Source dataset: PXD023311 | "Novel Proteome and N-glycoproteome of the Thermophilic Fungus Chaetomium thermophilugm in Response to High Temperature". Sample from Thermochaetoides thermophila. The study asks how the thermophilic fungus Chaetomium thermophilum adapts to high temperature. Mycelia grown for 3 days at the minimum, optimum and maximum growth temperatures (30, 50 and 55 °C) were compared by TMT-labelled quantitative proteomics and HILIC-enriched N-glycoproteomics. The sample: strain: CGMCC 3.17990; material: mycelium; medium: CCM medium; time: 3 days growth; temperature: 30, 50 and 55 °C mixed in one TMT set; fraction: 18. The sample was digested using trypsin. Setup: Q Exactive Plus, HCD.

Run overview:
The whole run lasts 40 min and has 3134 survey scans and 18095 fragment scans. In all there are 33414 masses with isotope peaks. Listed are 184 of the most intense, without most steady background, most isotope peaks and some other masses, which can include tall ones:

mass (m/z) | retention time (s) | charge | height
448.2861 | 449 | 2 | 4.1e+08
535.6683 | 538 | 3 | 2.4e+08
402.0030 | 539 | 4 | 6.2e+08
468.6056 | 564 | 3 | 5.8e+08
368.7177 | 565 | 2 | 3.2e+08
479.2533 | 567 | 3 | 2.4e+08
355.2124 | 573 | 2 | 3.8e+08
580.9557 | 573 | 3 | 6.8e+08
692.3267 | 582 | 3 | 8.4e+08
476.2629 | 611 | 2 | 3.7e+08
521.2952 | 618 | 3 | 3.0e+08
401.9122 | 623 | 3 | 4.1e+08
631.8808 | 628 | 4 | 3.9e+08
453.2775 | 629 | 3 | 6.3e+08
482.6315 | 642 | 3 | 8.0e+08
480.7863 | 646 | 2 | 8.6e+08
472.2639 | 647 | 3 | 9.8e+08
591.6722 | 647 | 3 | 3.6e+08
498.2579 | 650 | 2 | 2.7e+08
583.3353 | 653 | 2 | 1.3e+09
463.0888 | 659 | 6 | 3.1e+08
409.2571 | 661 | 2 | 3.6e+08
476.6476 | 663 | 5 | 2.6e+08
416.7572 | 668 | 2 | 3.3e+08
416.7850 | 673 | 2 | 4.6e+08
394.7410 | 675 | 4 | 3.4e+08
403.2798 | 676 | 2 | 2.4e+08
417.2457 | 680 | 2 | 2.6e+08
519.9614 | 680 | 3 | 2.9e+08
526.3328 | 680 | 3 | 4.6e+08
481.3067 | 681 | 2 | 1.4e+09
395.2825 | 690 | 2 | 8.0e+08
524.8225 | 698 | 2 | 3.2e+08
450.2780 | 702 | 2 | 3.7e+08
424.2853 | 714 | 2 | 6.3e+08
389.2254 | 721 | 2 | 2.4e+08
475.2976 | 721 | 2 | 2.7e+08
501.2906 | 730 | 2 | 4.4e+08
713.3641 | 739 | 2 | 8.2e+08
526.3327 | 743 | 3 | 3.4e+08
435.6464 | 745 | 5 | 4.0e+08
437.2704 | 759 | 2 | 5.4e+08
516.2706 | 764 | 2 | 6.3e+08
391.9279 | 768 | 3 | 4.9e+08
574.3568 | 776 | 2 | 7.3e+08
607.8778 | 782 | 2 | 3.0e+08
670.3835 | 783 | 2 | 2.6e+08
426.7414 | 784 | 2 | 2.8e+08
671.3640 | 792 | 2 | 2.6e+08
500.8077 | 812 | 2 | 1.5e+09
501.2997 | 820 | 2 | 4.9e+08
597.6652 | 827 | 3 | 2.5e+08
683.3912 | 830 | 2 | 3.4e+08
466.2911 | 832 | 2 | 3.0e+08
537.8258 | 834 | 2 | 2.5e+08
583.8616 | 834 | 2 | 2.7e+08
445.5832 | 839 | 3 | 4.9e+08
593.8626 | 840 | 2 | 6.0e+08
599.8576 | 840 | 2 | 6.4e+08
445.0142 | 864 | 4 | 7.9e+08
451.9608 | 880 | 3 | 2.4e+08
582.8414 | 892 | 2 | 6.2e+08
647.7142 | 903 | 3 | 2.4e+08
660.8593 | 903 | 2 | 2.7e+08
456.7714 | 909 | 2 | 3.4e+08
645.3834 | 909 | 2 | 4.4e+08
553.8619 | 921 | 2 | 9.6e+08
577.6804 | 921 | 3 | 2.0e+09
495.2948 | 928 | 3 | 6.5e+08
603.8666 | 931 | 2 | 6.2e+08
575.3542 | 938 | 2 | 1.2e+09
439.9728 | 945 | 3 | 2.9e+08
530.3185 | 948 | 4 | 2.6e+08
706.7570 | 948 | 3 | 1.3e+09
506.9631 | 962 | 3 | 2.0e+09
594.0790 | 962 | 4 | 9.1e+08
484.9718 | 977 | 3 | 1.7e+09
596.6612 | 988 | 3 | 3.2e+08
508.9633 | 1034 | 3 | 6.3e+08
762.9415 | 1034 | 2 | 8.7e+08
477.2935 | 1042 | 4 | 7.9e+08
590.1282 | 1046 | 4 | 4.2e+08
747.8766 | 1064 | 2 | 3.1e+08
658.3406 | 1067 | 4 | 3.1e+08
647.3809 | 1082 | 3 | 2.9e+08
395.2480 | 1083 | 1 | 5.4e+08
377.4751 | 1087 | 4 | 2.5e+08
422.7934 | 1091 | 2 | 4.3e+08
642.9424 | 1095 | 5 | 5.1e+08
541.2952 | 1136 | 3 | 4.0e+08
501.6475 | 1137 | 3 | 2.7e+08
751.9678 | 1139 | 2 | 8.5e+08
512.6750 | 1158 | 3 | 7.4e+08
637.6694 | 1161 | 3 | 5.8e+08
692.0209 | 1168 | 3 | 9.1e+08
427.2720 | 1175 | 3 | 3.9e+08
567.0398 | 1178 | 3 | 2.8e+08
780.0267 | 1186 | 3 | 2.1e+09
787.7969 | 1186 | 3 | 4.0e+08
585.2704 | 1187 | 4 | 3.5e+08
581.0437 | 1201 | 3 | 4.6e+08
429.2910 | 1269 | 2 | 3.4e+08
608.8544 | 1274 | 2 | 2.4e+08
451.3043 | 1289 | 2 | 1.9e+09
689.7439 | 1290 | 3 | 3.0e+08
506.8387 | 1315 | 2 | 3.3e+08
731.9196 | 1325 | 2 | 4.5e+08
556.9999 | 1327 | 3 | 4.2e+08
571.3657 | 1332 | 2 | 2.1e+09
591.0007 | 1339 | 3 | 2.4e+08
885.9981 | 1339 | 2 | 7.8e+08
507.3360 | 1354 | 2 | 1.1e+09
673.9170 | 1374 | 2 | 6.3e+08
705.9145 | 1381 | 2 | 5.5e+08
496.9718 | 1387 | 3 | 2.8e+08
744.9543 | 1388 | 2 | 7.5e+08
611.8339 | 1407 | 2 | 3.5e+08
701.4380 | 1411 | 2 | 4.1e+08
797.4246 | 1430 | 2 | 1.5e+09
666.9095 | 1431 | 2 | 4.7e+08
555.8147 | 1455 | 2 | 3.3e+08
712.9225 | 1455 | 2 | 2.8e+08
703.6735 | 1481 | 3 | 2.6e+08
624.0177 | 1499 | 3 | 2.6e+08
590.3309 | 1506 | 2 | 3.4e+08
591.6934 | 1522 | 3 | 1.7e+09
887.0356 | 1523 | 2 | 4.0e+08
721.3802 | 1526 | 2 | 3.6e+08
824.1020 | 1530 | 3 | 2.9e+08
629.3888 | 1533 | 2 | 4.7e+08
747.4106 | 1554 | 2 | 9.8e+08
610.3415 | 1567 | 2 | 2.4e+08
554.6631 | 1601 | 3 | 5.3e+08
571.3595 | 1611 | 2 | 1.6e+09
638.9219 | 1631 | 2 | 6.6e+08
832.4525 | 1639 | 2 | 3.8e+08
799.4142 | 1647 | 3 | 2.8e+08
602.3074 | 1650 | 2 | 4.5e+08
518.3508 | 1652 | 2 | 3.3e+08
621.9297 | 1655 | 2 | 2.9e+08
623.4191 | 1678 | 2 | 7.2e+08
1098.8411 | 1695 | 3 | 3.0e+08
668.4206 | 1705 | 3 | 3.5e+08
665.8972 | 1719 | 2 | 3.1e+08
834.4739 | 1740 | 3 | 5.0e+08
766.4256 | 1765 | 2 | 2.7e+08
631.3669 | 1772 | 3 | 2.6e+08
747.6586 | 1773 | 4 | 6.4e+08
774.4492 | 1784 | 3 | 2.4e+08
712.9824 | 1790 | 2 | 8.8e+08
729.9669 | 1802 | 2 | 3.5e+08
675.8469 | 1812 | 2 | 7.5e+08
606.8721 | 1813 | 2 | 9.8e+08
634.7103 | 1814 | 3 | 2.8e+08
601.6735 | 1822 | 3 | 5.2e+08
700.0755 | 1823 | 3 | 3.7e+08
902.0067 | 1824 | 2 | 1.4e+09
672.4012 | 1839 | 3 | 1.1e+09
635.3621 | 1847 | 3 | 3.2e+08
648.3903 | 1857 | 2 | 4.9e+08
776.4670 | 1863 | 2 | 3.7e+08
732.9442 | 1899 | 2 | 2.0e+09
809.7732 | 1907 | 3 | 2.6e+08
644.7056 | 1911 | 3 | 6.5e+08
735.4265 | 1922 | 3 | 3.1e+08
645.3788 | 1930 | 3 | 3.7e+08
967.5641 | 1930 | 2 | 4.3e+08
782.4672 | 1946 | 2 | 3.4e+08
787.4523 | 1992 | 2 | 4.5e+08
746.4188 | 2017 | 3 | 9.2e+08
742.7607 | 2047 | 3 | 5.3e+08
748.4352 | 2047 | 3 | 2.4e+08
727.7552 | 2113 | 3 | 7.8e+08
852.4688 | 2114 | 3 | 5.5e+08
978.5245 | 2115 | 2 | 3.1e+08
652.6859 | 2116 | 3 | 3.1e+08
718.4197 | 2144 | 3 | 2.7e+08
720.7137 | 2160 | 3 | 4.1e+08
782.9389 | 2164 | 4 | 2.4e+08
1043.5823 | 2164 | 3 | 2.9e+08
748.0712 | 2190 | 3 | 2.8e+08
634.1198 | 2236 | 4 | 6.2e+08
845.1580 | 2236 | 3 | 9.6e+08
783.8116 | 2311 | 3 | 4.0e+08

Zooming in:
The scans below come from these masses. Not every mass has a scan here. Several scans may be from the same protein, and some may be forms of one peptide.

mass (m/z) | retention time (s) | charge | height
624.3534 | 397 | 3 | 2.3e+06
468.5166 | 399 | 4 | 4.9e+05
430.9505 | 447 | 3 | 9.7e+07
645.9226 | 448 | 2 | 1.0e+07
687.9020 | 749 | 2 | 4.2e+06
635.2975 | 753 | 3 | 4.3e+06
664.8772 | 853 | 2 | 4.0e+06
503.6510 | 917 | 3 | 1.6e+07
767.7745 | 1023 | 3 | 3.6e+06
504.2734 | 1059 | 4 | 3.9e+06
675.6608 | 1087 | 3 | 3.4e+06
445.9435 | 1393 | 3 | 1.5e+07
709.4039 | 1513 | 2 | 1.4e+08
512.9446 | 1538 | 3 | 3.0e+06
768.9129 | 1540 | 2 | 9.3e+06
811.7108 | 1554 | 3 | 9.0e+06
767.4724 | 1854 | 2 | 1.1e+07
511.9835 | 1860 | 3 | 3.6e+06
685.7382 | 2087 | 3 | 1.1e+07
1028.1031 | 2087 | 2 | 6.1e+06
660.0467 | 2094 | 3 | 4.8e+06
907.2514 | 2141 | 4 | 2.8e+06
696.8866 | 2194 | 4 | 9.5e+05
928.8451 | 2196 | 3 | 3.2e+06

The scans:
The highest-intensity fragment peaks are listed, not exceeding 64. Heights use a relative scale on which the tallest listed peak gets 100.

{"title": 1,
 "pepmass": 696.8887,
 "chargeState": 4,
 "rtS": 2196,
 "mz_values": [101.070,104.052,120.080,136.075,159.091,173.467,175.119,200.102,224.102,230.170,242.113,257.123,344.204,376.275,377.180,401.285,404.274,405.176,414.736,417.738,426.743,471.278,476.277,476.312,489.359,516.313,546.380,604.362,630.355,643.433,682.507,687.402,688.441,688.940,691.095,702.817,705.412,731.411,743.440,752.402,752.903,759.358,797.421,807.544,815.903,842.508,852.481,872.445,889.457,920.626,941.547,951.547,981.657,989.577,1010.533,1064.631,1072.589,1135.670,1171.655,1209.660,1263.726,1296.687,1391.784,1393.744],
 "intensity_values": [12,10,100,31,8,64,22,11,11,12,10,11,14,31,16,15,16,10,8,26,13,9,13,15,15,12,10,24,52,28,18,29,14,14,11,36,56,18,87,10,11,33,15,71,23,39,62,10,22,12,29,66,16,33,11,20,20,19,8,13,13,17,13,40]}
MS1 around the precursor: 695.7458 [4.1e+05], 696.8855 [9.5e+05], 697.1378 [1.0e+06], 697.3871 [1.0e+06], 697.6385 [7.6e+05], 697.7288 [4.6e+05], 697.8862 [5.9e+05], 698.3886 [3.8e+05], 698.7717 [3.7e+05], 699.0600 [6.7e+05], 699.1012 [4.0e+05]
Peak annotations:
imm. Q: 101.070
imm. F: 120.080
imm. Y: 136.075
y1+: 175.119
internal-AQ: 200.102
internal-PSG-H2O: 224.102
cleaved tag: 230.170
internal-PSG: 242.113
internal-QQ: 257.123
internal-QTF: 377.180
y3+: 401.285
internal-PSGY: 405.176
y4+: 516.313
b3+: 604.362
y5+: 630.355
b4-H2O+: 687.402
b4+: 705.412
y6+: 743.440
y13-H2O++: 752.402
y13-H2O++ isotope: 752.903
y7+: 842.508
b5+: 852.481
b6+: 951.547
y8+: 989.577
b7+: 1064.631
b8+: 1135.670
y10+: 1209.660
b9+: 1263.726
y11+: 1296.687
b10+: 1391.784
y12+: 1393.744
Proposed peptide: (tmt)-FVQTFVLAQQPSGYFVLNDILR
Confidence: high, 99%

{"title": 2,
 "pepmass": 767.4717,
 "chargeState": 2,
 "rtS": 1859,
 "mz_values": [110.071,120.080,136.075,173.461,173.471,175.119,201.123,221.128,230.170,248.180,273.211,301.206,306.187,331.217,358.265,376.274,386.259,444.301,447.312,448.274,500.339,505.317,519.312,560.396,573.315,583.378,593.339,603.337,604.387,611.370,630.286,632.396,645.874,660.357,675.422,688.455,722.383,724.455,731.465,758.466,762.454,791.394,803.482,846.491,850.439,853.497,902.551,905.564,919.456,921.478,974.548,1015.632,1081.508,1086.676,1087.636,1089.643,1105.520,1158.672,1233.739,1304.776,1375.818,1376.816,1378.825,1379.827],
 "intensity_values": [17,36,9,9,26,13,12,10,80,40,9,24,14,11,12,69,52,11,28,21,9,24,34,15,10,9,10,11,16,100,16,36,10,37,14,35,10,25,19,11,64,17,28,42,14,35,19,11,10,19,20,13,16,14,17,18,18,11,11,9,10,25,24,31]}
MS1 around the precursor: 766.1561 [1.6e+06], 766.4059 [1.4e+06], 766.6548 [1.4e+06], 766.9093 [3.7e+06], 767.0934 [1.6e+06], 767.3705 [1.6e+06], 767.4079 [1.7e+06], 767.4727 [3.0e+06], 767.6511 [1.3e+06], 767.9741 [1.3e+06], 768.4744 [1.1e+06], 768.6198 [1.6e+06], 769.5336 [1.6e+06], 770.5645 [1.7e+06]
Peak annotations:
imm. F: 120.080
cleaved tag: 230.170
a1+: 273.211
b1+: 301.206
y1-H2O+: 358.265
y1+: 376.274
y2+: 447.312
b2+: 448.274
b3+: 519.312
y3+: 560.396
b4+: 632.396
y4+: 688.455
b5+: 731.465
p-H2O++: 758.466
y5+: 803.482
b6+: 846.491
y6+: 902.551
b7+: 974.548
y7+: 1015.632
y8+: 1086.676
b8+: 1087.636
b9+: 1158.672
y9+: 1233.739
Proposed peptide: (tmt)-AFALVDQLAK(tmt)
Confidence: high, 99%
Likely interfering peptide: (tmt)-ELMGMQGELC(cam)AQEFGLTR, charge 3, m/z 767.04; its peaks: y1+ 175.119, y5+ 593.339, b3+ 603.337, b4+ 660.357, y6+ 722.383, b5+ 791.394, y7+ 850.439, b6+ 919.456, y8+ 921.478, y9+ 1081.508, b8+ 1105.520

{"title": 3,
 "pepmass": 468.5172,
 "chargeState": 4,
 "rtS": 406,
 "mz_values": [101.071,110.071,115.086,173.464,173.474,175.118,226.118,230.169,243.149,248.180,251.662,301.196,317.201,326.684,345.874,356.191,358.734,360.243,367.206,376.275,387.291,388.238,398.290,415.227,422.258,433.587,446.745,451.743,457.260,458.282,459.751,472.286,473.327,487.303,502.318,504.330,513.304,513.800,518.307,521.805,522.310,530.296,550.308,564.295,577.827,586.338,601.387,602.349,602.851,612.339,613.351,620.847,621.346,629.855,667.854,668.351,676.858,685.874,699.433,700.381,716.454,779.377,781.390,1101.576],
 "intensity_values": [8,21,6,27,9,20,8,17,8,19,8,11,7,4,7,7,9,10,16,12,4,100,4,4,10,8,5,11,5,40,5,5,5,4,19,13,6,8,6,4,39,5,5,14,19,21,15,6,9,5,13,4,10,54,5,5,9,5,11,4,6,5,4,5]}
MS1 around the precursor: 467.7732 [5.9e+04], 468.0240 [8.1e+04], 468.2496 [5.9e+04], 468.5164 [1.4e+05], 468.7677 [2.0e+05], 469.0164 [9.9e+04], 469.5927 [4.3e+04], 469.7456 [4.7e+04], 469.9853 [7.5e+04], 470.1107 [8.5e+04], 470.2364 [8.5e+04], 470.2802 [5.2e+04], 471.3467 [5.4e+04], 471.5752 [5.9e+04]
Peak annotations:
imm. Q: 101.071
y1+: 175.118
internal-PQ: 226.118
cleaved tag: 230.169
b1+: 317.201
y4++: 358.734
a2+: 360.243
b2+: 388.238
y6++: 458.282
y7-H2O++: 513.304
y7-NH3++: 513.800
y7++: 522.310
y8-NH3++: 577.827
y8++: 586.338
b4+: 613.351
y9-H2O++: 620.847
y9-NH3++: 621.346
y9++: 629.855
y4-NH3+: 699.433
b5+: 700.381
y4+: 716.454
Proposed peptide: (tmt)-SAPQSQQAQPSK(tmt)R
Confidence: high, 99%

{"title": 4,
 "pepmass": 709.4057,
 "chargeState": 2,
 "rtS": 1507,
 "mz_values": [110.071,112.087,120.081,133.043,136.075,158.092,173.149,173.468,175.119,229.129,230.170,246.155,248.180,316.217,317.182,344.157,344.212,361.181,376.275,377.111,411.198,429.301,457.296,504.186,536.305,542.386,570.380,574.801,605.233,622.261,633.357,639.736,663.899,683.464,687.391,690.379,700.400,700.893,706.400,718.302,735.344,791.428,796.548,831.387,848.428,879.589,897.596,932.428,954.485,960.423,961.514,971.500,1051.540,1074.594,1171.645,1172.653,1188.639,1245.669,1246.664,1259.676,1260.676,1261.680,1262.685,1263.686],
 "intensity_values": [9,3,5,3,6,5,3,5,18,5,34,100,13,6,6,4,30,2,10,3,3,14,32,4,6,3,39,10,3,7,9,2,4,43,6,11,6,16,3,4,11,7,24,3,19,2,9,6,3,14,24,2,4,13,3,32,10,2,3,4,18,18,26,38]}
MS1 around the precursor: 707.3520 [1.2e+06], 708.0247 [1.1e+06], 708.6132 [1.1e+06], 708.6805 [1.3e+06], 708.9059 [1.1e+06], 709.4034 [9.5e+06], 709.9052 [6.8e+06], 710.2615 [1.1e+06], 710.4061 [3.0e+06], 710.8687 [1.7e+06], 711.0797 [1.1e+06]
Peak annotations:
imm. R-NH3: 112.087
imm. C(cam): 133.043
y1-NH3+: 158.092
y1+: 175.119
y2-NH3+: 229.129
cleaved tag: 230.170
y2+: 246.155
a1+: 316.217
y3-NH3+: 344.157
b1+: 344.212
y3+: 361.181
internal-TC(cam)D: 377.111
a2+: 429.301
b2+: 457.296
y4-NH3+: 504.186
a3+: 542.386
b3+: 570.380
y5-NH3+: 605.233
y5+: 622.261
b4+: 683.464
p-H2O++: 700.400
p-NH3++: 700.893
y6+: 735.344
b5+: 796.548
y7+: 848.428
b6-H2O+: 879.589
b6+: 897.596
y8+: 961.514
y9+: 1074.594
b8+: 1172.653
Proposed peptide: (tmt)-NIILLTC(cam)DAR
Confidence: high, 99%

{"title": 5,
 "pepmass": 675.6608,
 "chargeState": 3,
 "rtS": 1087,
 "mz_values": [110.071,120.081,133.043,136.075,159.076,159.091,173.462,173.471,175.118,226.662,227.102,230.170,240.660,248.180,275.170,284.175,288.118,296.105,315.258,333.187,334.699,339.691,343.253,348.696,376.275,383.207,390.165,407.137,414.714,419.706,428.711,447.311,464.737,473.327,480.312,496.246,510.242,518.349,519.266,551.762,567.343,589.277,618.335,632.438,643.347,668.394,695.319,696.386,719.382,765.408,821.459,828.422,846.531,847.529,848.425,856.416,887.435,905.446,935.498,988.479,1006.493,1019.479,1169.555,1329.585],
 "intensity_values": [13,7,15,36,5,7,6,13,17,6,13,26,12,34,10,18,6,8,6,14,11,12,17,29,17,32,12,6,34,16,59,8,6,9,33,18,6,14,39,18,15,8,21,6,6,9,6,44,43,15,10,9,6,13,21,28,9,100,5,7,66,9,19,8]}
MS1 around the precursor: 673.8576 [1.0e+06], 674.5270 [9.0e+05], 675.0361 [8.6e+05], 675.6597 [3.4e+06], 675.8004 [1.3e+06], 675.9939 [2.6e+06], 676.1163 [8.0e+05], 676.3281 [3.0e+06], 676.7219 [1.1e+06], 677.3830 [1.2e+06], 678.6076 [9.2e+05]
Peak annotations:
imm. H: 110.071
imm. C(cam): 133.043
imm. Y: 136.075
internal-TG: 159.076
imm. W: 159.091
y1+: 175.118
cleaved tag: 230.170
b2++: 240.660
b3-H2O++: 275.170
b3++: 284.175
internal-TGE: 288.118
a1+: 315.258
y3+: 333.187
b4-H2O++: 339.691
b1+: 343.253
b4++: 348.696
b5-H2O++: 419.706
b5++: 428.711
b2+: 480.312
b6++: 510.242
y4+: 519.266
b7-H2O++: 551.762
b3+: 567.343
b8++: 589.277
y5+: 618.335
a4+: 668.394
b10-H2O++: 695.319
b4+: 696.386
y6+: 719.382
a5+: 828.422
y7+: 848.425
b5+: 856.416
y8-H2O+: 887.435
y8+: 905.446
y9-H2O+: 988.479
y9+: 1006.493
b6+: 1019.479
y10+: 1169.555
y11+: 1329.585
Proposed peptide: (tmt)-IHSEC(cam)YTGETVWSAR
Confidence: high, 99%

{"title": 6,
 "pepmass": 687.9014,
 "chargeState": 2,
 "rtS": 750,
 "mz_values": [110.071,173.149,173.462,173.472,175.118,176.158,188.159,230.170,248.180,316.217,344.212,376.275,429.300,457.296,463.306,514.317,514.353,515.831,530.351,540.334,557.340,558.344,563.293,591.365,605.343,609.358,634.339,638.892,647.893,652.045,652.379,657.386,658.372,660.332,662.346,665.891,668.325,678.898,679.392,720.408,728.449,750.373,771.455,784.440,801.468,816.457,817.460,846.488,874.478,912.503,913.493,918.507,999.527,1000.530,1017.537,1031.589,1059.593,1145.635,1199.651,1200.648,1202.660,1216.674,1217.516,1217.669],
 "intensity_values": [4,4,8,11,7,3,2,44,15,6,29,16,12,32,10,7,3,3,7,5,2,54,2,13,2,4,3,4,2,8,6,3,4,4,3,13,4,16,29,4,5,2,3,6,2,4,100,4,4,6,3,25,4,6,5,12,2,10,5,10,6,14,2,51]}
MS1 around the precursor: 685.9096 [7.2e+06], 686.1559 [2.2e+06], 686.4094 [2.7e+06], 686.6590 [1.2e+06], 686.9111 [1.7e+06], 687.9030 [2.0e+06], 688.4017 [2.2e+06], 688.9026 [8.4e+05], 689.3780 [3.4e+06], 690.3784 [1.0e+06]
Peak annotations:
cleaved tag: 230.170
a1+: 316.217
b1+: 344.212
y1+: 376.275
a2+: 429.300
b2+: 457.296
y2+: 463.306
a3+: 530.351
b3-H2O+: 540.334
b3+: 558.344
y3+: 591.365
p-H2O++: 678.898
p-NH3++: 679.392
y4+: 720.408
b5+: 784.440
y5+: 817.460
b6+: 912.503
y6+: 918.507
b7+: 999.527
b7+ isotope: 1000.530
y7+: 1031.589
Proposed peptide: (tmt)-NLTPEQSK(tmt)
Confidence: high, 99%

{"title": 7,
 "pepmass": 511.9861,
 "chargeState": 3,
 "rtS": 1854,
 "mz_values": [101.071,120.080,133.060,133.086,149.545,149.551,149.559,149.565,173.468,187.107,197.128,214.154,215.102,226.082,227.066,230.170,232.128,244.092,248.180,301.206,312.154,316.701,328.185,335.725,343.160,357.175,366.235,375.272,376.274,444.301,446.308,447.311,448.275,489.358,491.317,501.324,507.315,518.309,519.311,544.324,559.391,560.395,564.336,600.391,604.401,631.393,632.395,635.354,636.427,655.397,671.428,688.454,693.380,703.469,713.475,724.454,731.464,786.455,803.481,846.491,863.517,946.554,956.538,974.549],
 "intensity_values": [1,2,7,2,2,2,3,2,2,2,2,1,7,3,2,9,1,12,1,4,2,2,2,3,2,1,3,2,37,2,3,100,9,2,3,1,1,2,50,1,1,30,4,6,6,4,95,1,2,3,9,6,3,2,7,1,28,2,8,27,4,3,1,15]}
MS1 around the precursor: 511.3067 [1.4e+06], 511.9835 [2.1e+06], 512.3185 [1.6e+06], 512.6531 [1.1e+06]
The same neutral mass as scan 2, at another charge and at about the same time. Shared peaks include that scan's b5+, b6+, b7+, y1+, y2+, y3+, y4+ and y5+.
Peak annotations:
imm. Q: 101.071
imm. F: 120.080
internal-VD-CO: 187.107
internal-VD: 215.102
cleaved tag: 230.170
internal-DQ: 244.092
b1+: 301.206
internal-LVD: 328.185
internal-VDQ: 343.160
internal-DQL: 357.175
y1+: 376.274
y2+: 447.311
b2+: 448.275
a3+: 491.317
b3+: 519.311
y3+: 560.395
a4+: 604.401
b4+: 632.395
y4-NH3+: 671.428
y4+: 688.454
a5+: 703.469
b5+: 731.464
y5-NH3+: 786.455
y5+: 803.481
b6+: 846.491
a7+: 946.554
b7-H2O+: 956.538
b7+: 974.549
Proposed peptide: (tmt)-AFALVDQLAK(tmt)
Confidence: high, 99%

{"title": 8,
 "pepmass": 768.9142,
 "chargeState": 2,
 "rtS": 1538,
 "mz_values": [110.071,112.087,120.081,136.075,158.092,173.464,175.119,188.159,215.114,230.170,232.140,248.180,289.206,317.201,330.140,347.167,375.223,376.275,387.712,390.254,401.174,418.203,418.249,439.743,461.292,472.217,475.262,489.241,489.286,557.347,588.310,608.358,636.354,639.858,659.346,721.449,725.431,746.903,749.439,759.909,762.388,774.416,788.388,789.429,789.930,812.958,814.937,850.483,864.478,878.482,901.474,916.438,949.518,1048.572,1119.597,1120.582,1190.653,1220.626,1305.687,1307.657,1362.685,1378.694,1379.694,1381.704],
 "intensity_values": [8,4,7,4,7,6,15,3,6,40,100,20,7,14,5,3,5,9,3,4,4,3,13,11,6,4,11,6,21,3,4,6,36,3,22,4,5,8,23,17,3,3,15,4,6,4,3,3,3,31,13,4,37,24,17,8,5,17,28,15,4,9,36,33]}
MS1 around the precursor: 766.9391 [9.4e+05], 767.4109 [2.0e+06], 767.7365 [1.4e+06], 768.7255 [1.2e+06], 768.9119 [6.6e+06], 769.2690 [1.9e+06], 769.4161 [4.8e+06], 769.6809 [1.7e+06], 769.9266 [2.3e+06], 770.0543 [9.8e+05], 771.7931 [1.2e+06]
Peak annotations:
imm. R-NH3: 112.087
imm. F: 120.081
y1-NH3+: 158.092
y1+: 175.119
y2-NH3+: 215.114
cleaved tag: 230.170
y2+: 232.140
a1+: 289.206
b1+: 317.201
y3-NH3+: 330.140
y3+: 347.167
a2+: 390.254
y4-NH3+: 401.174
y4+: 418.203
b2+: 418.249
a3+: 461.292
y5-NH3+: 472.217
y5+: 489.241
b3+: 489.286
y6+: 588.310
a4+: 608.358
b4+: 636.354
y7+: 659.346
b5+: 749.439
p-H2O++: 759.909
y8+: 788.388
a6+: 850.483
b6+: 878.482
y9+: 901.474
b7+: 949.518
b10+: 1190.653
y12+: 1220.626
b11+: 1305.687
Proposed peptide: (tmt)-STAFIEAVAADGR
Confidence: high, 99%

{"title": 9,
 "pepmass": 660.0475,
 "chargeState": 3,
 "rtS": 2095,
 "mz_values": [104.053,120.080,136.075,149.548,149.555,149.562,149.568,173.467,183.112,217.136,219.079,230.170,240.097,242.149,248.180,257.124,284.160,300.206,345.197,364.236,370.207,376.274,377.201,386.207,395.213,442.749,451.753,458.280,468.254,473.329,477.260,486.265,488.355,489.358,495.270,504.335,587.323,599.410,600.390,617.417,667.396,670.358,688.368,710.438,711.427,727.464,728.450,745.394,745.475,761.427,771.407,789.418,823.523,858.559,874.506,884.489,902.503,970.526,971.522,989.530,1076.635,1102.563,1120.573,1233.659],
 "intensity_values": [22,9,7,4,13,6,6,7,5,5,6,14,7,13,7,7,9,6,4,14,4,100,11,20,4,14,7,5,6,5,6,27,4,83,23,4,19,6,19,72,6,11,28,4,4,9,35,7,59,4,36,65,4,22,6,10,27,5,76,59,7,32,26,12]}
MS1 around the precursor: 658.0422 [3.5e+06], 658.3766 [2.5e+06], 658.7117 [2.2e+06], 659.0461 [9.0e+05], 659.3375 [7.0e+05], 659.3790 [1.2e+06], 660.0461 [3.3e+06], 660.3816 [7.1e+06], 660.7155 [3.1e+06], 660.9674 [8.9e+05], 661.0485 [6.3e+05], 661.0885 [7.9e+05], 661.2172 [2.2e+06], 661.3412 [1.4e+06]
Peak annotations:
imm. M: 104.053
internal-SM: 219.079
cleaved tag: 230.170
internal-LQ: 242.149
internal-QQ: 257.124
b1+: 345.197
internal-LQQ: 370.207
y1+: 376.274
b2+: 458.280
y2+: 489.358
b3+: 587.323
y3-H2O+: 599.410
y3-NH3+: 600.390
y3+: 617.417
b4-H2O+: 670.358
b4+: 688.368
y4-H2O+: 727.464
y4-NH3+: 728.450
y4+: 745.475
a5+: 761.427
b5-H2O+: 771.407
b5+: 789.418
y5+: 858.559
a6+: 874.506
b6-H2O+: 884.489
b6+: 902.503
b7-H2O+: 971.522
b7+: 989.530
y7+: 1076.635
b8-H2O+: 1102.563
b8+: 1120.573
b9+: 1233.659
Proposed peptide: (tmt)-DLETTISMLQQLK(tmt)
Confidence: high, 99%

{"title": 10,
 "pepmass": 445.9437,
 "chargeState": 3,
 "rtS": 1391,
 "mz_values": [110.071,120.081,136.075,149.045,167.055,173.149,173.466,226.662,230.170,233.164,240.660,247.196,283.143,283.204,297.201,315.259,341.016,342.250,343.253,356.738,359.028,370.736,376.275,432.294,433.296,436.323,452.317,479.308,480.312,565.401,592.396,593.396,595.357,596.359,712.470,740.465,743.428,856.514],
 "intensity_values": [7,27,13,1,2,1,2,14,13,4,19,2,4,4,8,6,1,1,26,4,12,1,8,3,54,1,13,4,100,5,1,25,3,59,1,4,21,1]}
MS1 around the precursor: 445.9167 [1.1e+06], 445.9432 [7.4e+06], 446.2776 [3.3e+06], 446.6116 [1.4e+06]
Peak annotations:
imm. H: 110.071
imm. F: 120.081
imm. Y: 136.075
cleaved tag: 230.170
b2++: 240.660
b3++: 297.201
a1+: 315.259
b1+: 343.253
b4++: 370.736
y1+: 376.275
y2+: 433.296
a2+: 452.317
b2+: 480.312
a3+: 565.401
b3+: 593.396
y3+: 596.359
a4+: 712.470
b4+: 740.465
y4+: 743.428
y5+: 856.514
Proposed peptide: (tmt)-LHLFYGK(tmt)
Confidence: high, 99%

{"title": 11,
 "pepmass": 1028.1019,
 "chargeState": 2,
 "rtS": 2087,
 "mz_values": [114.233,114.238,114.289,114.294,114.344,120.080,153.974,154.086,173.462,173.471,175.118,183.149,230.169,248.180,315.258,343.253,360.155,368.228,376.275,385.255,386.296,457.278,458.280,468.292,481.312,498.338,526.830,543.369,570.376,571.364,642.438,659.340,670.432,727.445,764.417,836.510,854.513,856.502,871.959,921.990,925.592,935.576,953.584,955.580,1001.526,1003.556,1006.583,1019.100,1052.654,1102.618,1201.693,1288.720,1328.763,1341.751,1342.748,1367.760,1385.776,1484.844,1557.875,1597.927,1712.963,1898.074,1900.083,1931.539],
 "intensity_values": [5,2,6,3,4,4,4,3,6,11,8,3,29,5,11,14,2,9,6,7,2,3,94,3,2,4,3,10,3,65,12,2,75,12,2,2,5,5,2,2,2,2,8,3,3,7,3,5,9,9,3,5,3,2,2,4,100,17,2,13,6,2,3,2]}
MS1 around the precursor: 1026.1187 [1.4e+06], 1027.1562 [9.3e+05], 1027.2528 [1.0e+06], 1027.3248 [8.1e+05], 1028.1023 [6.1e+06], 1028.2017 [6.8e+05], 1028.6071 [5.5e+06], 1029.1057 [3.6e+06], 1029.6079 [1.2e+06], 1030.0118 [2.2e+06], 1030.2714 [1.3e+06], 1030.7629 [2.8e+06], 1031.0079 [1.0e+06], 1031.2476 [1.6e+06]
Peak annotations:
imm. F: 120.080
y1+: 175.118
cleaved tag: 230.169
a1+: 315.258
b1+: 343.253
y3-NH3+: 368.228
y3+: 385.255
b2+: 458.280
y4-NH3+: 481.312
y4+: 498.338
a3+: 543.369
b3+: 571.364
a4+: 642.438
internal-PSVVFE: 659.340
b4+: 670.432
y6+: 727.445
b6-H2O+: 836.510
b6+: 854.513
a7+: 925.592
b7-H2O+: 935.576
b7+: 953.584
y8+: 1003.556
p-H2O++: 1019.100
b8+: 1052.654
y9+: 1102.618
y10+: 1201.693
y11+: 1288.720
b10+: 1328.763
y12-H2O+: 1367.760
y12+: 1385.776
y13+: 1484.844
b12+: 1557.875
y14+: 1597.927
y15+: 1712.963
Proposed peptide: (tmt)-LDIVPSVVFETQLPIR
Confidence: high, 99%

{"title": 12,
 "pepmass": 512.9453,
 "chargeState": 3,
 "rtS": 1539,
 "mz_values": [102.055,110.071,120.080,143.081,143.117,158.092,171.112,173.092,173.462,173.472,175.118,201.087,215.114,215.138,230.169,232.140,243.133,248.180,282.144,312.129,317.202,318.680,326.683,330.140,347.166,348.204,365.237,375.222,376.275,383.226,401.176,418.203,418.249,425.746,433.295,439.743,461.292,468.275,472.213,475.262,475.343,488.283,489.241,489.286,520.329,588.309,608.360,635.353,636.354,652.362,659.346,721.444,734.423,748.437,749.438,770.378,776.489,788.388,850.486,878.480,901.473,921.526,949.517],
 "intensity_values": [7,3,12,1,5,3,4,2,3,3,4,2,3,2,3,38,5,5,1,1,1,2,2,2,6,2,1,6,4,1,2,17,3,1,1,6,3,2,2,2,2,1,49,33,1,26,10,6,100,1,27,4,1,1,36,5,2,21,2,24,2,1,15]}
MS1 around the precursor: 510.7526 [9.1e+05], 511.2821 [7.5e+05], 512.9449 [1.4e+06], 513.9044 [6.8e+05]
Same neutral mass as scan 8, in a different charge state and at about the same time. Shared peaks include that scan's y2+, y3+, y4+, y5+, y6+, y7+, y8+ and y9+.
Peak annotations:
imm. E: 102.055
imm. F: 120.080
internal-AA: 143.081
internal-AV-CO: 143.117
y1-NH3+: 158.092
internal-AV: 171.112
internal-TA: 173.092
y1+: 175.118
internal-EA: 201.087
y2-NH3+: 215.114
internal-IE-CO: 215.138
cleaved tag: 230.169
y2+: 232.140
internal-IE: 243.133
b1+: 317.202
y3-NH3+: 330.140
y3+: 347.166
y4-NH3+: 401.176
y4+: 418.203
b2+: 418.249
a3+: 461.292
y5-NH3+: 472.213
y5+: 489.241
b3+: 489.286
y6+: 588.309
a4+: 608.360
b4+: 636.354
y7+: 659.346
a5+: 721.444
b5+: 749.438
y8-H2O+: 770.378
y8+: 788.388
a6+: 850.486
b6+: 878.480
y9+: 901.473
a7+: 921.526
b7+: 949.517
Proposed peptide: (tmt)-STAFIEAVAADGR
Confidence: high, 99%

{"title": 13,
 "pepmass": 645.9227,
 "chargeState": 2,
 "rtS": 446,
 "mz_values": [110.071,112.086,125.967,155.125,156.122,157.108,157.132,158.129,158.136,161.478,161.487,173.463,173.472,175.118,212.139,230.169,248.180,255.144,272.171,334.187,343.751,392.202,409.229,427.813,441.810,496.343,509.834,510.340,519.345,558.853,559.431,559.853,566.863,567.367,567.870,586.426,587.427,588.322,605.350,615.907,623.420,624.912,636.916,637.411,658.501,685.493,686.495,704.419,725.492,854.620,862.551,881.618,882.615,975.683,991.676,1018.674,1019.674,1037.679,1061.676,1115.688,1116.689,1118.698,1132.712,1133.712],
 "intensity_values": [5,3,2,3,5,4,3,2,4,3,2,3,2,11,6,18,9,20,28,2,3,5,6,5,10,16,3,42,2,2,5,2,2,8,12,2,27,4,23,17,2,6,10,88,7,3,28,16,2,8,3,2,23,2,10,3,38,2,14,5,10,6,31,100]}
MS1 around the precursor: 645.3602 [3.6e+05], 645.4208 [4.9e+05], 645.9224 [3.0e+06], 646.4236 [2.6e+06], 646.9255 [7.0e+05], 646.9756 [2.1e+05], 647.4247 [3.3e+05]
Peak annotations:
imm. H: 110.071
imm. R-NH3: 112.086
y1-H2O+: 157.108
y1+: 175.118
cleaved tag: 230.169
y2-NH3+: 255.144
y2+: 272.171
internal-PVH: 334.187
y3-NH3+: 392.202
y3+: 409.229
b4++: 441.810
b5++: 510.340
a1+: 559.431
b1+: 587.427
y5-NH3+: 588.322
y5+: 605.350
p-H2O++: 636.916
p-NH3++: 637.411
a2+: 658.501
b2+: 686.495
y6+: 704.419
a4+: 854.620
b4+: 882.615
a5+: 991.676
b5+: 1019.674
Proposed peptide: (tmt)-K(tmt)VPVHPR
Confidence: fairly high, 95%

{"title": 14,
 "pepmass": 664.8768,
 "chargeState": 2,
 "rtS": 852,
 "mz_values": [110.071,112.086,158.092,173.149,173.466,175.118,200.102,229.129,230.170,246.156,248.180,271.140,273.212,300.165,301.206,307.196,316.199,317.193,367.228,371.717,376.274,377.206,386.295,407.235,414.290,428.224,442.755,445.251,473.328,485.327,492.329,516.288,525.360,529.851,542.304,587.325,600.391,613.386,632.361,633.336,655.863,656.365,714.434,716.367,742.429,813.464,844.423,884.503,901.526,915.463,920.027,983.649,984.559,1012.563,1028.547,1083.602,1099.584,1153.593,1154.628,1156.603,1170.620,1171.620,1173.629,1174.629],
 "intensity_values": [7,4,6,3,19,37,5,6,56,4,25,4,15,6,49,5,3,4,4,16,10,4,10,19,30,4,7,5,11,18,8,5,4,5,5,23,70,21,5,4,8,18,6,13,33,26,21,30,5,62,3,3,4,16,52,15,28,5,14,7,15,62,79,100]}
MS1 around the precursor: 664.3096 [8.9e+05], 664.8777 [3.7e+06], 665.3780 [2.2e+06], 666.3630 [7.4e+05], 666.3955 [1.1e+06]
Peak annotations:
imm. R-NH3: 112.086
y1-NH3+: 158.092
y1+: 175.118
internal-AQ: 200.102
y2-NH3+: 229.129
cleaved tag: 230.170
y2+: 246.156
internal-AAQ: 271.140
a1+: 273.212
y3-NH3+: 300.165
b1+: 301.206
y3+: 317.193
a2+: 386.295
b2+: 414.290
y4-NH3+: 428.224
y4+: 445.251
b3+: 485.327
y5+: 516.288
y6+: 587.325
b4+: 613.386
p-NH3++: 656.365
a5+: 714.434
y7+: 716.367
b5+: 742.429
b6+: 813.464
y8+: 844.423
b7+: 884.503
y9+: 915.463
a8+: 984.559
b8+: 1012.563
y10+: 1028.547
b9+: 1083.602
b10+: 1154.628
Proposed peptide: (tmt)-AIAQEAAQAAR
Confidence: high, 99%

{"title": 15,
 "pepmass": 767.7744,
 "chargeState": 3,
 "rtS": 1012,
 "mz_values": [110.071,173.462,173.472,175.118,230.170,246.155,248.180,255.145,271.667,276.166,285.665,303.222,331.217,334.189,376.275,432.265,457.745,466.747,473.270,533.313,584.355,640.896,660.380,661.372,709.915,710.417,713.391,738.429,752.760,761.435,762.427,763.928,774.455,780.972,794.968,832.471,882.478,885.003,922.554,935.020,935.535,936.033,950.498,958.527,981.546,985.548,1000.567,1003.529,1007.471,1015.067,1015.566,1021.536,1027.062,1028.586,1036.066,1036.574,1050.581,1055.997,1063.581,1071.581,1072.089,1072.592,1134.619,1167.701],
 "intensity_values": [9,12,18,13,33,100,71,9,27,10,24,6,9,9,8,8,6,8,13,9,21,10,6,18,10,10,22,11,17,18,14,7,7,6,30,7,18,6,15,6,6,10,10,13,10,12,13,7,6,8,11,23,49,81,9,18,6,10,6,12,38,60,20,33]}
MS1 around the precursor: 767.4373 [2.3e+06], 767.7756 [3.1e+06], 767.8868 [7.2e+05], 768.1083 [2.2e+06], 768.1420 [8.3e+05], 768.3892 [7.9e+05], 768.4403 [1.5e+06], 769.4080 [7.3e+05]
Peak annotations:
y1+: 175.118
cleaved tag: 230.170
y2+: 246.155
a1+: 303.222
b1+: 331.217
b2+: 432.265
b3+: 533.313
y9++: 584.355
y10++: 640.896
b4+: 661.372
y7+: 713.391
b11++: 794.968
y15++: 885.003
y16++: 935.535
y16++ isotope: 936.033
b7+: 950.498
b8-H2O+: 1003.529
b8+: 1021.536
b16++: 1028.586
b9+: 1134.619
y9+: 1167.701
Proposed peptide: (tmt)-TTTQTTSALPK(tmt)PALADAR
Confidence: high, 99%

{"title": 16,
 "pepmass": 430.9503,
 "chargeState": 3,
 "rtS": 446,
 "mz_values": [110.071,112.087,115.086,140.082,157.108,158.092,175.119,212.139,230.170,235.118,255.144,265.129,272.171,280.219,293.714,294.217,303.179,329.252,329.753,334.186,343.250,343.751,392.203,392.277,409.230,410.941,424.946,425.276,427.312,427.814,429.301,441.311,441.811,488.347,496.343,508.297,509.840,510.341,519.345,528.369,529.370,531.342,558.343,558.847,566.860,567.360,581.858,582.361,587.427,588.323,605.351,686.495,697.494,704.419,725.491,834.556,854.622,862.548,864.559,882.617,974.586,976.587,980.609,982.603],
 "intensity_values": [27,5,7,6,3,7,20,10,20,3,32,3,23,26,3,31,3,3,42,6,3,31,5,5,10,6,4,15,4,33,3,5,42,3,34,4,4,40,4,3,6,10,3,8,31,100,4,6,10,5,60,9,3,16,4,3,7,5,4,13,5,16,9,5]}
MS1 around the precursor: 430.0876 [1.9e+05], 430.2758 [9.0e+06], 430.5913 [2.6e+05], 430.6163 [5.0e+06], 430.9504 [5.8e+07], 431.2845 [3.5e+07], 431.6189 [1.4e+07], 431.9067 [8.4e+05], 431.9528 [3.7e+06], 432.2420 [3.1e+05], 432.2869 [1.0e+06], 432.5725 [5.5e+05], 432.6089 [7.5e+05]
The same neutral mass as scan 13, at another charge and at about the same time. Shared peaks include scan 13's b4+, b4++, b5++, y1+, y2+, y3+, y5+ and y6+.
Peak annotations:
imm. H: 110.071
imm. R-NH3: 112.087
y1-H2O+: 157.108
y1-NH3+: 158.092
y1+: 175.119
cleaved tag: 230.170
internal-HP: 235.118
y2-NH3+: 255.144
y2+: 272.171
b1++: 294.217
y5++: 303.179
internal-PVH: 334.186
b2++: 343.751
y3-NH3+: 392.203
b3++: 392.277
y3+: 409.230
p-H2O+++: 424.946
p-NH3+++: 425.276
b4++: 441.811
y4+: 508.297
b5++: 510.341
b1+: 587.427
y5-NH3+: 588.323
y5+: 605.351
b2+: 686.495
y6+: 704.419
a4+: 854.622
b4+: 882.617
Proposed peptide: (tmt)-K(tmt)VPVHPR
Confidence: high, 99%

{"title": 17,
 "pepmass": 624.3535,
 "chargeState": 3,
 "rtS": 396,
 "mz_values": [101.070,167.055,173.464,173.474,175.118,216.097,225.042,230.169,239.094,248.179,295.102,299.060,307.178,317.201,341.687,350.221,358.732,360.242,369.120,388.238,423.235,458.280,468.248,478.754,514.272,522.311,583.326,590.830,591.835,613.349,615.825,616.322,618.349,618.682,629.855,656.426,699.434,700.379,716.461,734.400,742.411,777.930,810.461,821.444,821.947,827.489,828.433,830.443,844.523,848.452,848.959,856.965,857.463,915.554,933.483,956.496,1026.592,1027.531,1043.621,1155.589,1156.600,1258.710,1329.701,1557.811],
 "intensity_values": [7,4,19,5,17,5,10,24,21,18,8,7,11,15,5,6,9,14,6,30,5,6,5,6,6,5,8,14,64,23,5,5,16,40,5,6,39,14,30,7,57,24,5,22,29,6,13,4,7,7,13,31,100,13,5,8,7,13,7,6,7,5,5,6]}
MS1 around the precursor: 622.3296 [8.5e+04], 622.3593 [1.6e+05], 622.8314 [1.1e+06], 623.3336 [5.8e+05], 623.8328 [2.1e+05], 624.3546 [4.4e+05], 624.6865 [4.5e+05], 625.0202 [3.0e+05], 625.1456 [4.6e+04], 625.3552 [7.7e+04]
The same neutral mass as scan 3, at another charge and at about the same time. Shared peaks include that scan's b4+, b5+, y1+, y4+, y4++, y6++, y7++ and y9++.
Peak annotations:
imm. Q: 101.070
y1+: 175.118
internal-QS: 216.097
cleaved tag: 230.169
b1+: 317.201
y4-NH3++: 350.221
y4++: 358.732
a2+: 360.242
b2+: 388.238
y6++: 458.280
y7++: 522.311
b4+: 613.349
p-H2O+++: 618.349
p-NH3+++: 618.682
y9++: 629.855
y4-NH3+: 699.434
b5+: 700.379
y4+: 716.461
y11++: 742.411
y12++: 777.930
y5-NH3+: 827.489
b6+: 828.433
y5+: 844.523
y6+: 915.554
b7+: 956.496
y7-NH3+: 1026.592
b8+: 1027.531
y7+: 1043.621
b9+: 1155.589
b9+ isotope: 1156.600
y9+: 1258.710
Proposed peptide: (tmt)-SAPQSQQAQPSK(tmt)R
Confidence: high, 99%

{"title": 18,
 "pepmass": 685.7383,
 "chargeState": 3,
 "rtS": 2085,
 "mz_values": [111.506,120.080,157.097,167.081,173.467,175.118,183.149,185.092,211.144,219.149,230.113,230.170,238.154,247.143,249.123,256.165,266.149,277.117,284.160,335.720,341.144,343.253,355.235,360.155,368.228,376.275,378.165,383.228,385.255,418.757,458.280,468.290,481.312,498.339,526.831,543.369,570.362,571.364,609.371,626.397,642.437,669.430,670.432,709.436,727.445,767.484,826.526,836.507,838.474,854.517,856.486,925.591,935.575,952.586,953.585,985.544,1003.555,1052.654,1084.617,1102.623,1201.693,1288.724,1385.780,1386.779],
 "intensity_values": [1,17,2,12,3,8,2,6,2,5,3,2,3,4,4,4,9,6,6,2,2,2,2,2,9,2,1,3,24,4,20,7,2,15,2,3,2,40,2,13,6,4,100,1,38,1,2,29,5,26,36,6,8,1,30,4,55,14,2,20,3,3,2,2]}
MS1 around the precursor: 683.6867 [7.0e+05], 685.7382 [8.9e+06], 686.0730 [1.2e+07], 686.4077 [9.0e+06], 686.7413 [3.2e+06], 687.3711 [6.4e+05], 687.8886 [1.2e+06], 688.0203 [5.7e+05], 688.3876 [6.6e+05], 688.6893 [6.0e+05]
The same neutral mass as scan 11, at another charge and at about the same time. Recurring here: that scan's y3+, y4+, y6+, y8+, y9+, y10+, y11+ and y12+.
Peak annotations:
imm. F: 120.080
internal-PS-CO: 157.097
internal-PS-H2O: 167.081
y1+: 175.118
internal-LP-CO: 183.149
internal-PS: 185.092
internal-LP: 211.144
internal-VF-CO: 219.149
internal-TQ: 230.113
cleaved tag: 230.170
internal-VF: 247.143
internal-FE-CO: 249.123
internal-VPS-H2O: 266.149
internal-FE: 277.117
internal-VPS: 284.160
b1+: 343.253
internal-FET-H2O: 360.155
y3-NH3+: 368.228
internal-FET: 378.165
internal-VPSV: 383.228
y3+: 385.255
b2+: 458.280
y4-NH3+: 481.312
y4+: 498.339
a3+: 543.369
b3+: 571.364
y5-NH3+: 609.371
y5+: 626.397
a4+: 642.437
b4+: 670.432
y6-H2O+: 709.436
y6+: 727.445
b5+: 767.484
a6+: 826.526
b6-H2O+: 836.507
y7-H2O+: 838.474
b6+: 854.517
y7+: 856.486
a7+: 925.591
b7-H2O+: 935.575
b7+: 953.585
y8-H2O+: 985.544
y8+: 1003.555
b8+: 1052.654
y9-H2O+: 1084.617
y9+: 1102.623
y10+: 1201.693
y11+: 1288.724
y12+: 1385.780
y12+ isotope: 1386.779
Proposed peptide: (tmt)-LDIVPSVVFETQLPIR
Confidence: high, 99%

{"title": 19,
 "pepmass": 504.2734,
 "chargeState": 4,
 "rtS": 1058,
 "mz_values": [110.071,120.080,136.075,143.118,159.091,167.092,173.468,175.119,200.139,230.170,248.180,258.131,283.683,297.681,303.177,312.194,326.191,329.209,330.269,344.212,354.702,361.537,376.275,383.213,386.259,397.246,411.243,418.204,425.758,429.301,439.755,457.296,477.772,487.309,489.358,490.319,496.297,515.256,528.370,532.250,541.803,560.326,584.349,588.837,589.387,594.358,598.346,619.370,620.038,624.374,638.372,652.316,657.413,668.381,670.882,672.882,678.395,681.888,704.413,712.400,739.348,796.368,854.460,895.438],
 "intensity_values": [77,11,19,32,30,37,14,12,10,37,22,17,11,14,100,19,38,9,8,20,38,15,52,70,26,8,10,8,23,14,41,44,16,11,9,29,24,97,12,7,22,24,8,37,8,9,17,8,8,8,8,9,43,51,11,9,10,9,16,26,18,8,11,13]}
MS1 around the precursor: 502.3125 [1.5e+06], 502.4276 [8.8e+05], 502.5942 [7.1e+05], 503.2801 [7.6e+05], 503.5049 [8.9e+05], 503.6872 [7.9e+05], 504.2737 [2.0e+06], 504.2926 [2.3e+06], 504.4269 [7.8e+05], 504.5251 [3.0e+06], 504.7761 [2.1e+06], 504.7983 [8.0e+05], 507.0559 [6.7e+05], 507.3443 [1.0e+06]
Peak annotations:
imm. H: 110.071
y1+: 175.119
cleaved tag: 230.170
y4++: 258.131
y2+: 303.177
b3++: 326.191
b1+: 344.212
b4++: 383.213
y3+: 418.204
a2+: 429.301
b5++: 439.755
b2+: 457.296
b6++: 496.297
y4+: 515.256
b7++: 560.326
b8++: 588.837
b9++: 638.372
y5+: 652.316
b10-H2O++: 672.882
b10++: 681.888
y6+: 739.348
y8+: 895.438
Proposed peptide: (tmt)-NIH(cam)NILQGVSHPDQR
Confidence: low, 60%
Runners-up: something unlisted, low, 40%

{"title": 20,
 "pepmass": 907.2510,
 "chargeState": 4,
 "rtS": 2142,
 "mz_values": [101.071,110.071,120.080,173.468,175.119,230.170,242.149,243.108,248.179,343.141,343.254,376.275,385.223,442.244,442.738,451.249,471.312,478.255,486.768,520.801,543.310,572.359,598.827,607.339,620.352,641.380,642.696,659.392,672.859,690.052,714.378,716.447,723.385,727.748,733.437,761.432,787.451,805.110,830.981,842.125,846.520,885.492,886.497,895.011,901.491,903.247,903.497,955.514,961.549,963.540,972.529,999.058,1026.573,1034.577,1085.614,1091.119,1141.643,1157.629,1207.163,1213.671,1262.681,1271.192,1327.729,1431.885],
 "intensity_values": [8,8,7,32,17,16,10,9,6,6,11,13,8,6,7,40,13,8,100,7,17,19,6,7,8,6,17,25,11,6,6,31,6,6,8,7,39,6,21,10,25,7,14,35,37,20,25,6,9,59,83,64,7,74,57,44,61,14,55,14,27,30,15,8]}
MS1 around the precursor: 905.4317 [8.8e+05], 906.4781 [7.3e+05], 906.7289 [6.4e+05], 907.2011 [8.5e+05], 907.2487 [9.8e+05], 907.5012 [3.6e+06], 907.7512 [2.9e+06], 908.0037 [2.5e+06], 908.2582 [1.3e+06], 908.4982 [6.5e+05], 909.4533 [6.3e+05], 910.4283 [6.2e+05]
Peak annotations:
imm. Q: 101.071
imm. H: 110.071
imm. F: 120.080
y1+: 175.119
cleaved tag: 230.170
internal-LQ: 242.149
internal-QN: 243.108
b1+: 343.254
b2+: 471.312
b3+: 572.359
y5+: 620.352
b4-H2O+: 641.380
y14+++: 642.696
b4+: 659.392
y16+++: 690.052
y10++: 716.447
y17+++: 727.748
y6+: 733.437
y18+++: 761.432
b5+: 787.451
y19+++: 805.110
y12++: 830.981
y7+: 846.520
y21+++: 885.492
y13-NH3++: 886.497
y13++: 895.011
b6+: 901.491
y8+: 961.549
y14++: 963.540
b7+: 972.529
y15++: 999.058
y16++: 1034.577
b8+: 1085.614
y17++: 1091.119
y18++: 1141.643
y19++: 1207.163
b9+: 1213.671
y20-NH3++: 1262.681
y20++: 1271.192
y21++: 1327.729
y10+: 1431.885
Proposed peptide: (tmt)-IQTSQNALQMTLAAHQNDLK(tmt)DIINAFIR
Confidence: high, 99%

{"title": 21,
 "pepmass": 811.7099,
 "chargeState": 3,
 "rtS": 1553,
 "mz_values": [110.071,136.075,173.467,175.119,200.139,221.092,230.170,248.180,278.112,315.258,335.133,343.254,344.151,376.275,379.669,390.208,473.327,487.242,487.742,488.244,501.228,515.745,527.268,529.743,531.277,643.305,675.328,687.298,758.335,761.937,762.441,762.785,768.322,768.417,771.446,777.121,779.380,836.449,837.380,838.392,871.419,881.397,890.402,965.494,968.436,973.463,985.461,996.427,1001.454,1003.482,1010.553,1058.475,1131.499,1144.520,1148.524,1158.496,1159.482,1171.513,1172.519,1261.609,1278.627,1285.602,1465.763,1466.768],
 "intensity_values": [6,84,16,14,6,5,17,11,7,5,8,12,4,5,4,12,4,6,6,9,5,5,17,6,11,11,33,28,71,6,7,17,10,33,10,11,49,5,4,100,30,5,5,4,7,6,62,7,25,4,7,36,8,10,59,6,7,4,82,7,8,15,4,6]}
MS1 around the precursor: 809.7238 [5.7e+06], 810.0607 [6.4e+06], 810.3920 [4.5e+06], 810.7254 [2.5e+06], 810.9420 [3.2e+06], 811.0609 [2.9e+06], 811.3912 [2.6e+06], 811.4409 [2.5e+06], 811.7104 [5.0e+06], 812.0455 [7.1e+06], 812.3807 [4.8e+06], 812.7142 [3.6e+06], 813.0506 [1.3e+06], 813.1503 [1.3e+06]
Peak annotations:
imm. H: 110.071
imm. Y: 136.075
y1+: 175.119
internal-GY: 221.092
cleaved tag: 230.170
internal-YN: 278.112
internal-YGN: 335.133
y5++: 344.151
y6++: 379.669
y3+: 390.208
y4+: 527.268
b2+: 531.277
b4+: 675.328
y5+: 687.298
y6+: 758.335
b5+: 838.392
y7+: 871.419
y8-NH3+: 968.436
a6+: 973.463
y8+: 985.461
b6+: 1001.454
b7+: 1058.475
y9-NH3+: 1131.499
a8+: 1144.520
y9+: 1148.524
b8+: 1172.519
y10+: 1261.609
b9+: 1285.602
Proposed peptide: (tmt)-WDSGYYGNIYNIAC(cam)HSQR
Confidence: high, 99%

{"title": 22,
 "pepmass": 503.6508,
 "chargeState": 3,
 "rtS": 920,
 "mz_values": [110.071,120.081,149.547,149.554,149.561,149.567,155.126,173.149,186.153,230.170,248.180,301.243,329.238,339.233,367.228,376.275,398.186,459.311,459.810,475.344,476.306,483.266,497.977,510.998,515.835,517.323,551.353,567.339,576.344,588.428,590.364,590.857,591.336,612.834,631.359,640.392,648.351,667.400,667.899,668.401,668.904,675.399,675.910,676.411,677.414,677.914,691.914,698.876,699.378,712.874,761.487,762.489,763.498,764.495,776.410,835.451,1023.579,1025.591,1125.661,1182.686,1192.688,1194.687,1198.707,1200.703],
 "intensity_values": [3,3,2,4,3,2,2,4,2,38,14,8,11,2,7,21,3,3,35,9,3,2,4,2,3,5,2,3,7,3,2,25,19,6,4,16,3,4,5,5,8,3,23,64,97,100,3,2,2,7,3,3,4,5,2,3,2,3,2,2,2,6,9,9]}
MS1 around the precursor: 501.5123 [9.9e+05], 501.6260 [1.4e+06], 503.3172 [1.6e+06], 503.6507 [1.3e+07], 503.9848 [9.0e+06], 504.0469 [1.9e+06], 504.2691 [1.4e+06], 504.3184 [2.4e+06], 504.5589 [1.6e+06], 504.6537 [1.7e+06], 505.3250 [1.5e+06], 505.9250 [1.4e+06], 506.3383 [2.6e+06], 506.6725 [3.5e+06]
Peak annotations:
imm. F: 120.081
cleaved tag: 230.170
a1+: 301.243
b1+: 329.238
y1+: 376.275
y4++: 459.810
b2+: 476.306
p-NH3+++: 497.977
y5++: 517.323
b6++: 567.339
y6++: 590.857
b3+: 591.336
b5+: 776.410
Proposed peptide: (tmt)-VFDANK(tmt)K(tmt)
Confidence: high, 98%

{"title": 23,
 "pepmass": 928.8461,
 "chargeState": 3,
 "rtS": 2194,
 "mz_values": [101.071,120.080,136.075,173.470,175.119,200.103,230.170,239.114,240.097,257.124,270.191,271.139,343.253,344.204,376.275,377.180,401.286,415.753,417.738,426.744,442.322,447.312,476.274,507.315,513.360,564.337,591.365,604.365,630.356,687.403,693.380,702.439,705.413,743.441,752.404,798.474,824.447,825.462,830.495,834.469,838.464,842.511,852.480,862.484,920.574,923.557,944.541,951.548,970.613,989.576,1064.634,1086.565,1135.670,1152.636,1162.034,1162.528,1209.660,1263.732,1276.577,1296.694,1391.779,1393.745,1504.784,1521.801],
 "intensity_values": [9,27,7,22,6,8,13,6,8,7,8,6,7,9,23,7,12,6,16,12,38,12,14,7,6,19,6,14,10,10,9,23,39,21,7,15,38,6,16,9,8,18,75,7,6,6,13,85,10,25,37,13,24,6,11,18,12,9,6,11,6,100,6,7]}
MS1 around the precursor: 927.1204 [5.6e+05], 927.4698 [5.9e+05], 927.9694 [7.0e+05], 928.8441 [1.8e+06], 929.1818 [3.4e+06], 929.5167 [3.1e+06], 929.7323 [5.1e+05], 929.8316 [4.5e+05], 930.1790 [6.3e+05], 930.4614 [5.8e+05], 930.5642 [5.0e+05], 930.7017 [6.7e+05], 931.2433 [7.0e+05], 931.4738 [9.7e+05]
The same neutral mass as scan 1, in a different charge state and at about the same time. The peaks in common include that scan's y3+, y5+, y6+, y7+, y8+, y10+, y11+ and y12+.
Peak annotations:
imm. Q: 101.071
imm. F: 120.080
imm. Y: 136.075
y1+: 175.119
internal-AQ: 200.103
cleaved tag: 230.170
internal-QQ: 257.124
y2-H2O+: 270.191
internal-QTF: 377.180
y3+: 401.286
b3+: 604.365
y5+: 630.356
b4-H2O+: 687.403
b4+: 705.413
y6+: 743.441
y13-H2O++: 752.404
b5-H2O+: 834.469
y7+: 842.511
b5+: 852.480
a6+: 923.557
b6+: 951.548
y8+: 989.576
b7+: 1064.634
b8+: 1135.670
y9+: 1152.636
y10+: 1209.660
b9+: 1263.732
y11+: 1296.694
b10+: 1391.779
y12+: 1393.745
y13-NH3+: 1504.784
y13+: 1521.801
Proposed peptide: (tmt)-FVQTFVLAQQPSGYFVLNDILR
Confidence: high, 99%

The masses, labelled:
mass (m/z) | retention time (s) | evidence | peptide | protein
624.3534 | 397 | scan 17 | (tmt)-SAPQSQQAQPSK(tmt)R | HTH La-type RNA-binding domain-containing protein (G0S0G5)
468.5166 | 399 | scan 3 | (tmt)-SAPQSQQAQPSK(tmt)R | HTH La-type RNA-binding domain-containing protein (G0S0G5)
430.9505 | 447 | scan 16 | (tmt)-K(tmt)VPVHPR | Trehalose synthase-like protein (G0S338)
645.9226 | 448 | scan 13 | (tmt)-K(tmt)VPVHPR | Trehalose synthase-like protein (G0S338)
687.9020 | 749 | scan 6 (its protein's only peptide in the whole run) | (tmt)-NLTPEQSK(tmt) | uridine/cytidine kinase (G0S493) (rests on one peptide)
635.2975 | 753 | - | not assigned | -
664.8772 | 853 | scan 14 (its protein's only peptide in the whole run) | (tmt)-AIAQEAAQAAR | Putative F-box protein (G0SFC7) (rests on one peptide)
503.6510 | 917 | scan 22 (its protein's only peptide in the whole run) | (tmt)-VFDANK(tmt)K(tmt) | FPR4 (rests on one peptide)
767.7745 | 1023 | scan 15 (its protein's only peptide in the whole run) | (tmt)-TTTQTTSALPK(tmt)PALADAR | Hpc2-related domain-containing protein (G0S2I1) (rests on one peptide)
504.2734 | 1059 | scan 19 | (tmt)-NIH(cam)NILQGVSHPDQR (uncertain) | Trehalose synthase-like protein (G0S338), if the peptide is right
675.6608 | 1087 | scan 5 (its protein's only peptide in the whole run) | (tmt)-IHSEC(cam)YTGETVWSAR | GTP cyclohydrolase II (G0SAE5) (rests on one peptide)
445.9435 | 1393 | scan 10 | (tmt)-LHLFYGK(tmt) | Uncharacterized protein (G0S697)
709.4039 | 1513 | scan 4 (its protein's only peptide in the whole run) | (tmt)-NIILLTC(cam)DAR | Phosphoenolpyruvate carboxykinase (ATP) (G0S935) (rests on one peptide)
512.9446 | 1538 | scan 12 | (tmt)-STAFIEAVAADGR | Putative ubiquitin fusion degradation protein (G0RZ35)
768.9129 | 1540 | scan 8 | (tmt)-STAFIEAVAADGR | Putative ubiquitin fusion degradation protein (G0RZ35)
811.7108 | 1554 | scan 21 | (tmt)-WDSGYYGNIYNIAC(cam)HSQR | Trehalose synthase-like protein (G0S338)
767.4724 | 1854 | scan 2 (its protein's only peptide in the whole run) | (tmt)-AFALVDQLAK(tmt) | Peroxisomal membrane protein PEX14 (G0S8W7) (rests on one peptide)
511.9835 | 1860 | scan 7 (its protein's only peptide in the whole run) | (tmt)-AFALVDQLAK(tmt) | Peroxisomal membrane protein PEX14 (G0S8W7) (rests on one peptide)
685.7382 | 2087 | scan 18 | (tmt)-LDIVPSVVFETQLPIR | HTH La-type RNA-binding domain-containing protein (G0S0G5)
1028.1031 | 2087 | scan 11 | (tmt)-LDIVPSVVFETQLPIR | HTH La-type RNA-binding domain-containing protein (G0S0G5)
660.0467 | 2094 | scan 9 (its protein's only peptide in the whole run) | (tmt)-DLETTISMLQQLK(tmt) | Pentatricopeptide repeat protein (G0S0B0) (rests on one peptide)
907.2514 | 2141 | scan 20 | (tmt)-IQTSQNALQMTLAAHQNDLK(tmt)DIINAFIR | Putative ubiquitin fusion degradation protein (G0RZ35)
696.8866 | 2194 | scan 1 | (tmt)-FVQTFVLAQQPSGYFVLNDILR | Uncharacterized protein (G0S697)
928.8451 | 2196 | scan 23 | (tmt)-FVQTFVLAQQPSGYFVLNDILR | Uncharacterized protein (G0S697)

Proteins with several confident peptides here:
- Scans 1, 10 and 23: 2 peptides of Uncharacterized protein (CTHT_0025970, G0S697, Chaetomium thermophilum). These scans cover residues 61-67 and 135-156 of its 530 residues.
- Scans 3, 11, 17 and 18: 2 peptides of HTH La-type RNA-binding domain-containing protein (CTHT_0009940, G0S0G5, Chaetomium thermophilum). These scans cover residues 318-333 and 398-410 of its 1051 residues.
- Scans 8, 12 and 20: 2 peptides of Putative ubiquitin fusion degradation protein (CTHT_0001560, G0RZ35, Chaetomium thermophilum). These scans cover residues 391-418 and 937-949 of its 1104 residues.
- Scans 13, 16 and 21: 2 peptides of Trehalose synthase-like protein (CTHT_0019540, G0S338, Chaetomium thermophilum). These scans cover residues 741-758 and 1009-1015 of its 1039 residues. Scan 19 may belong here too.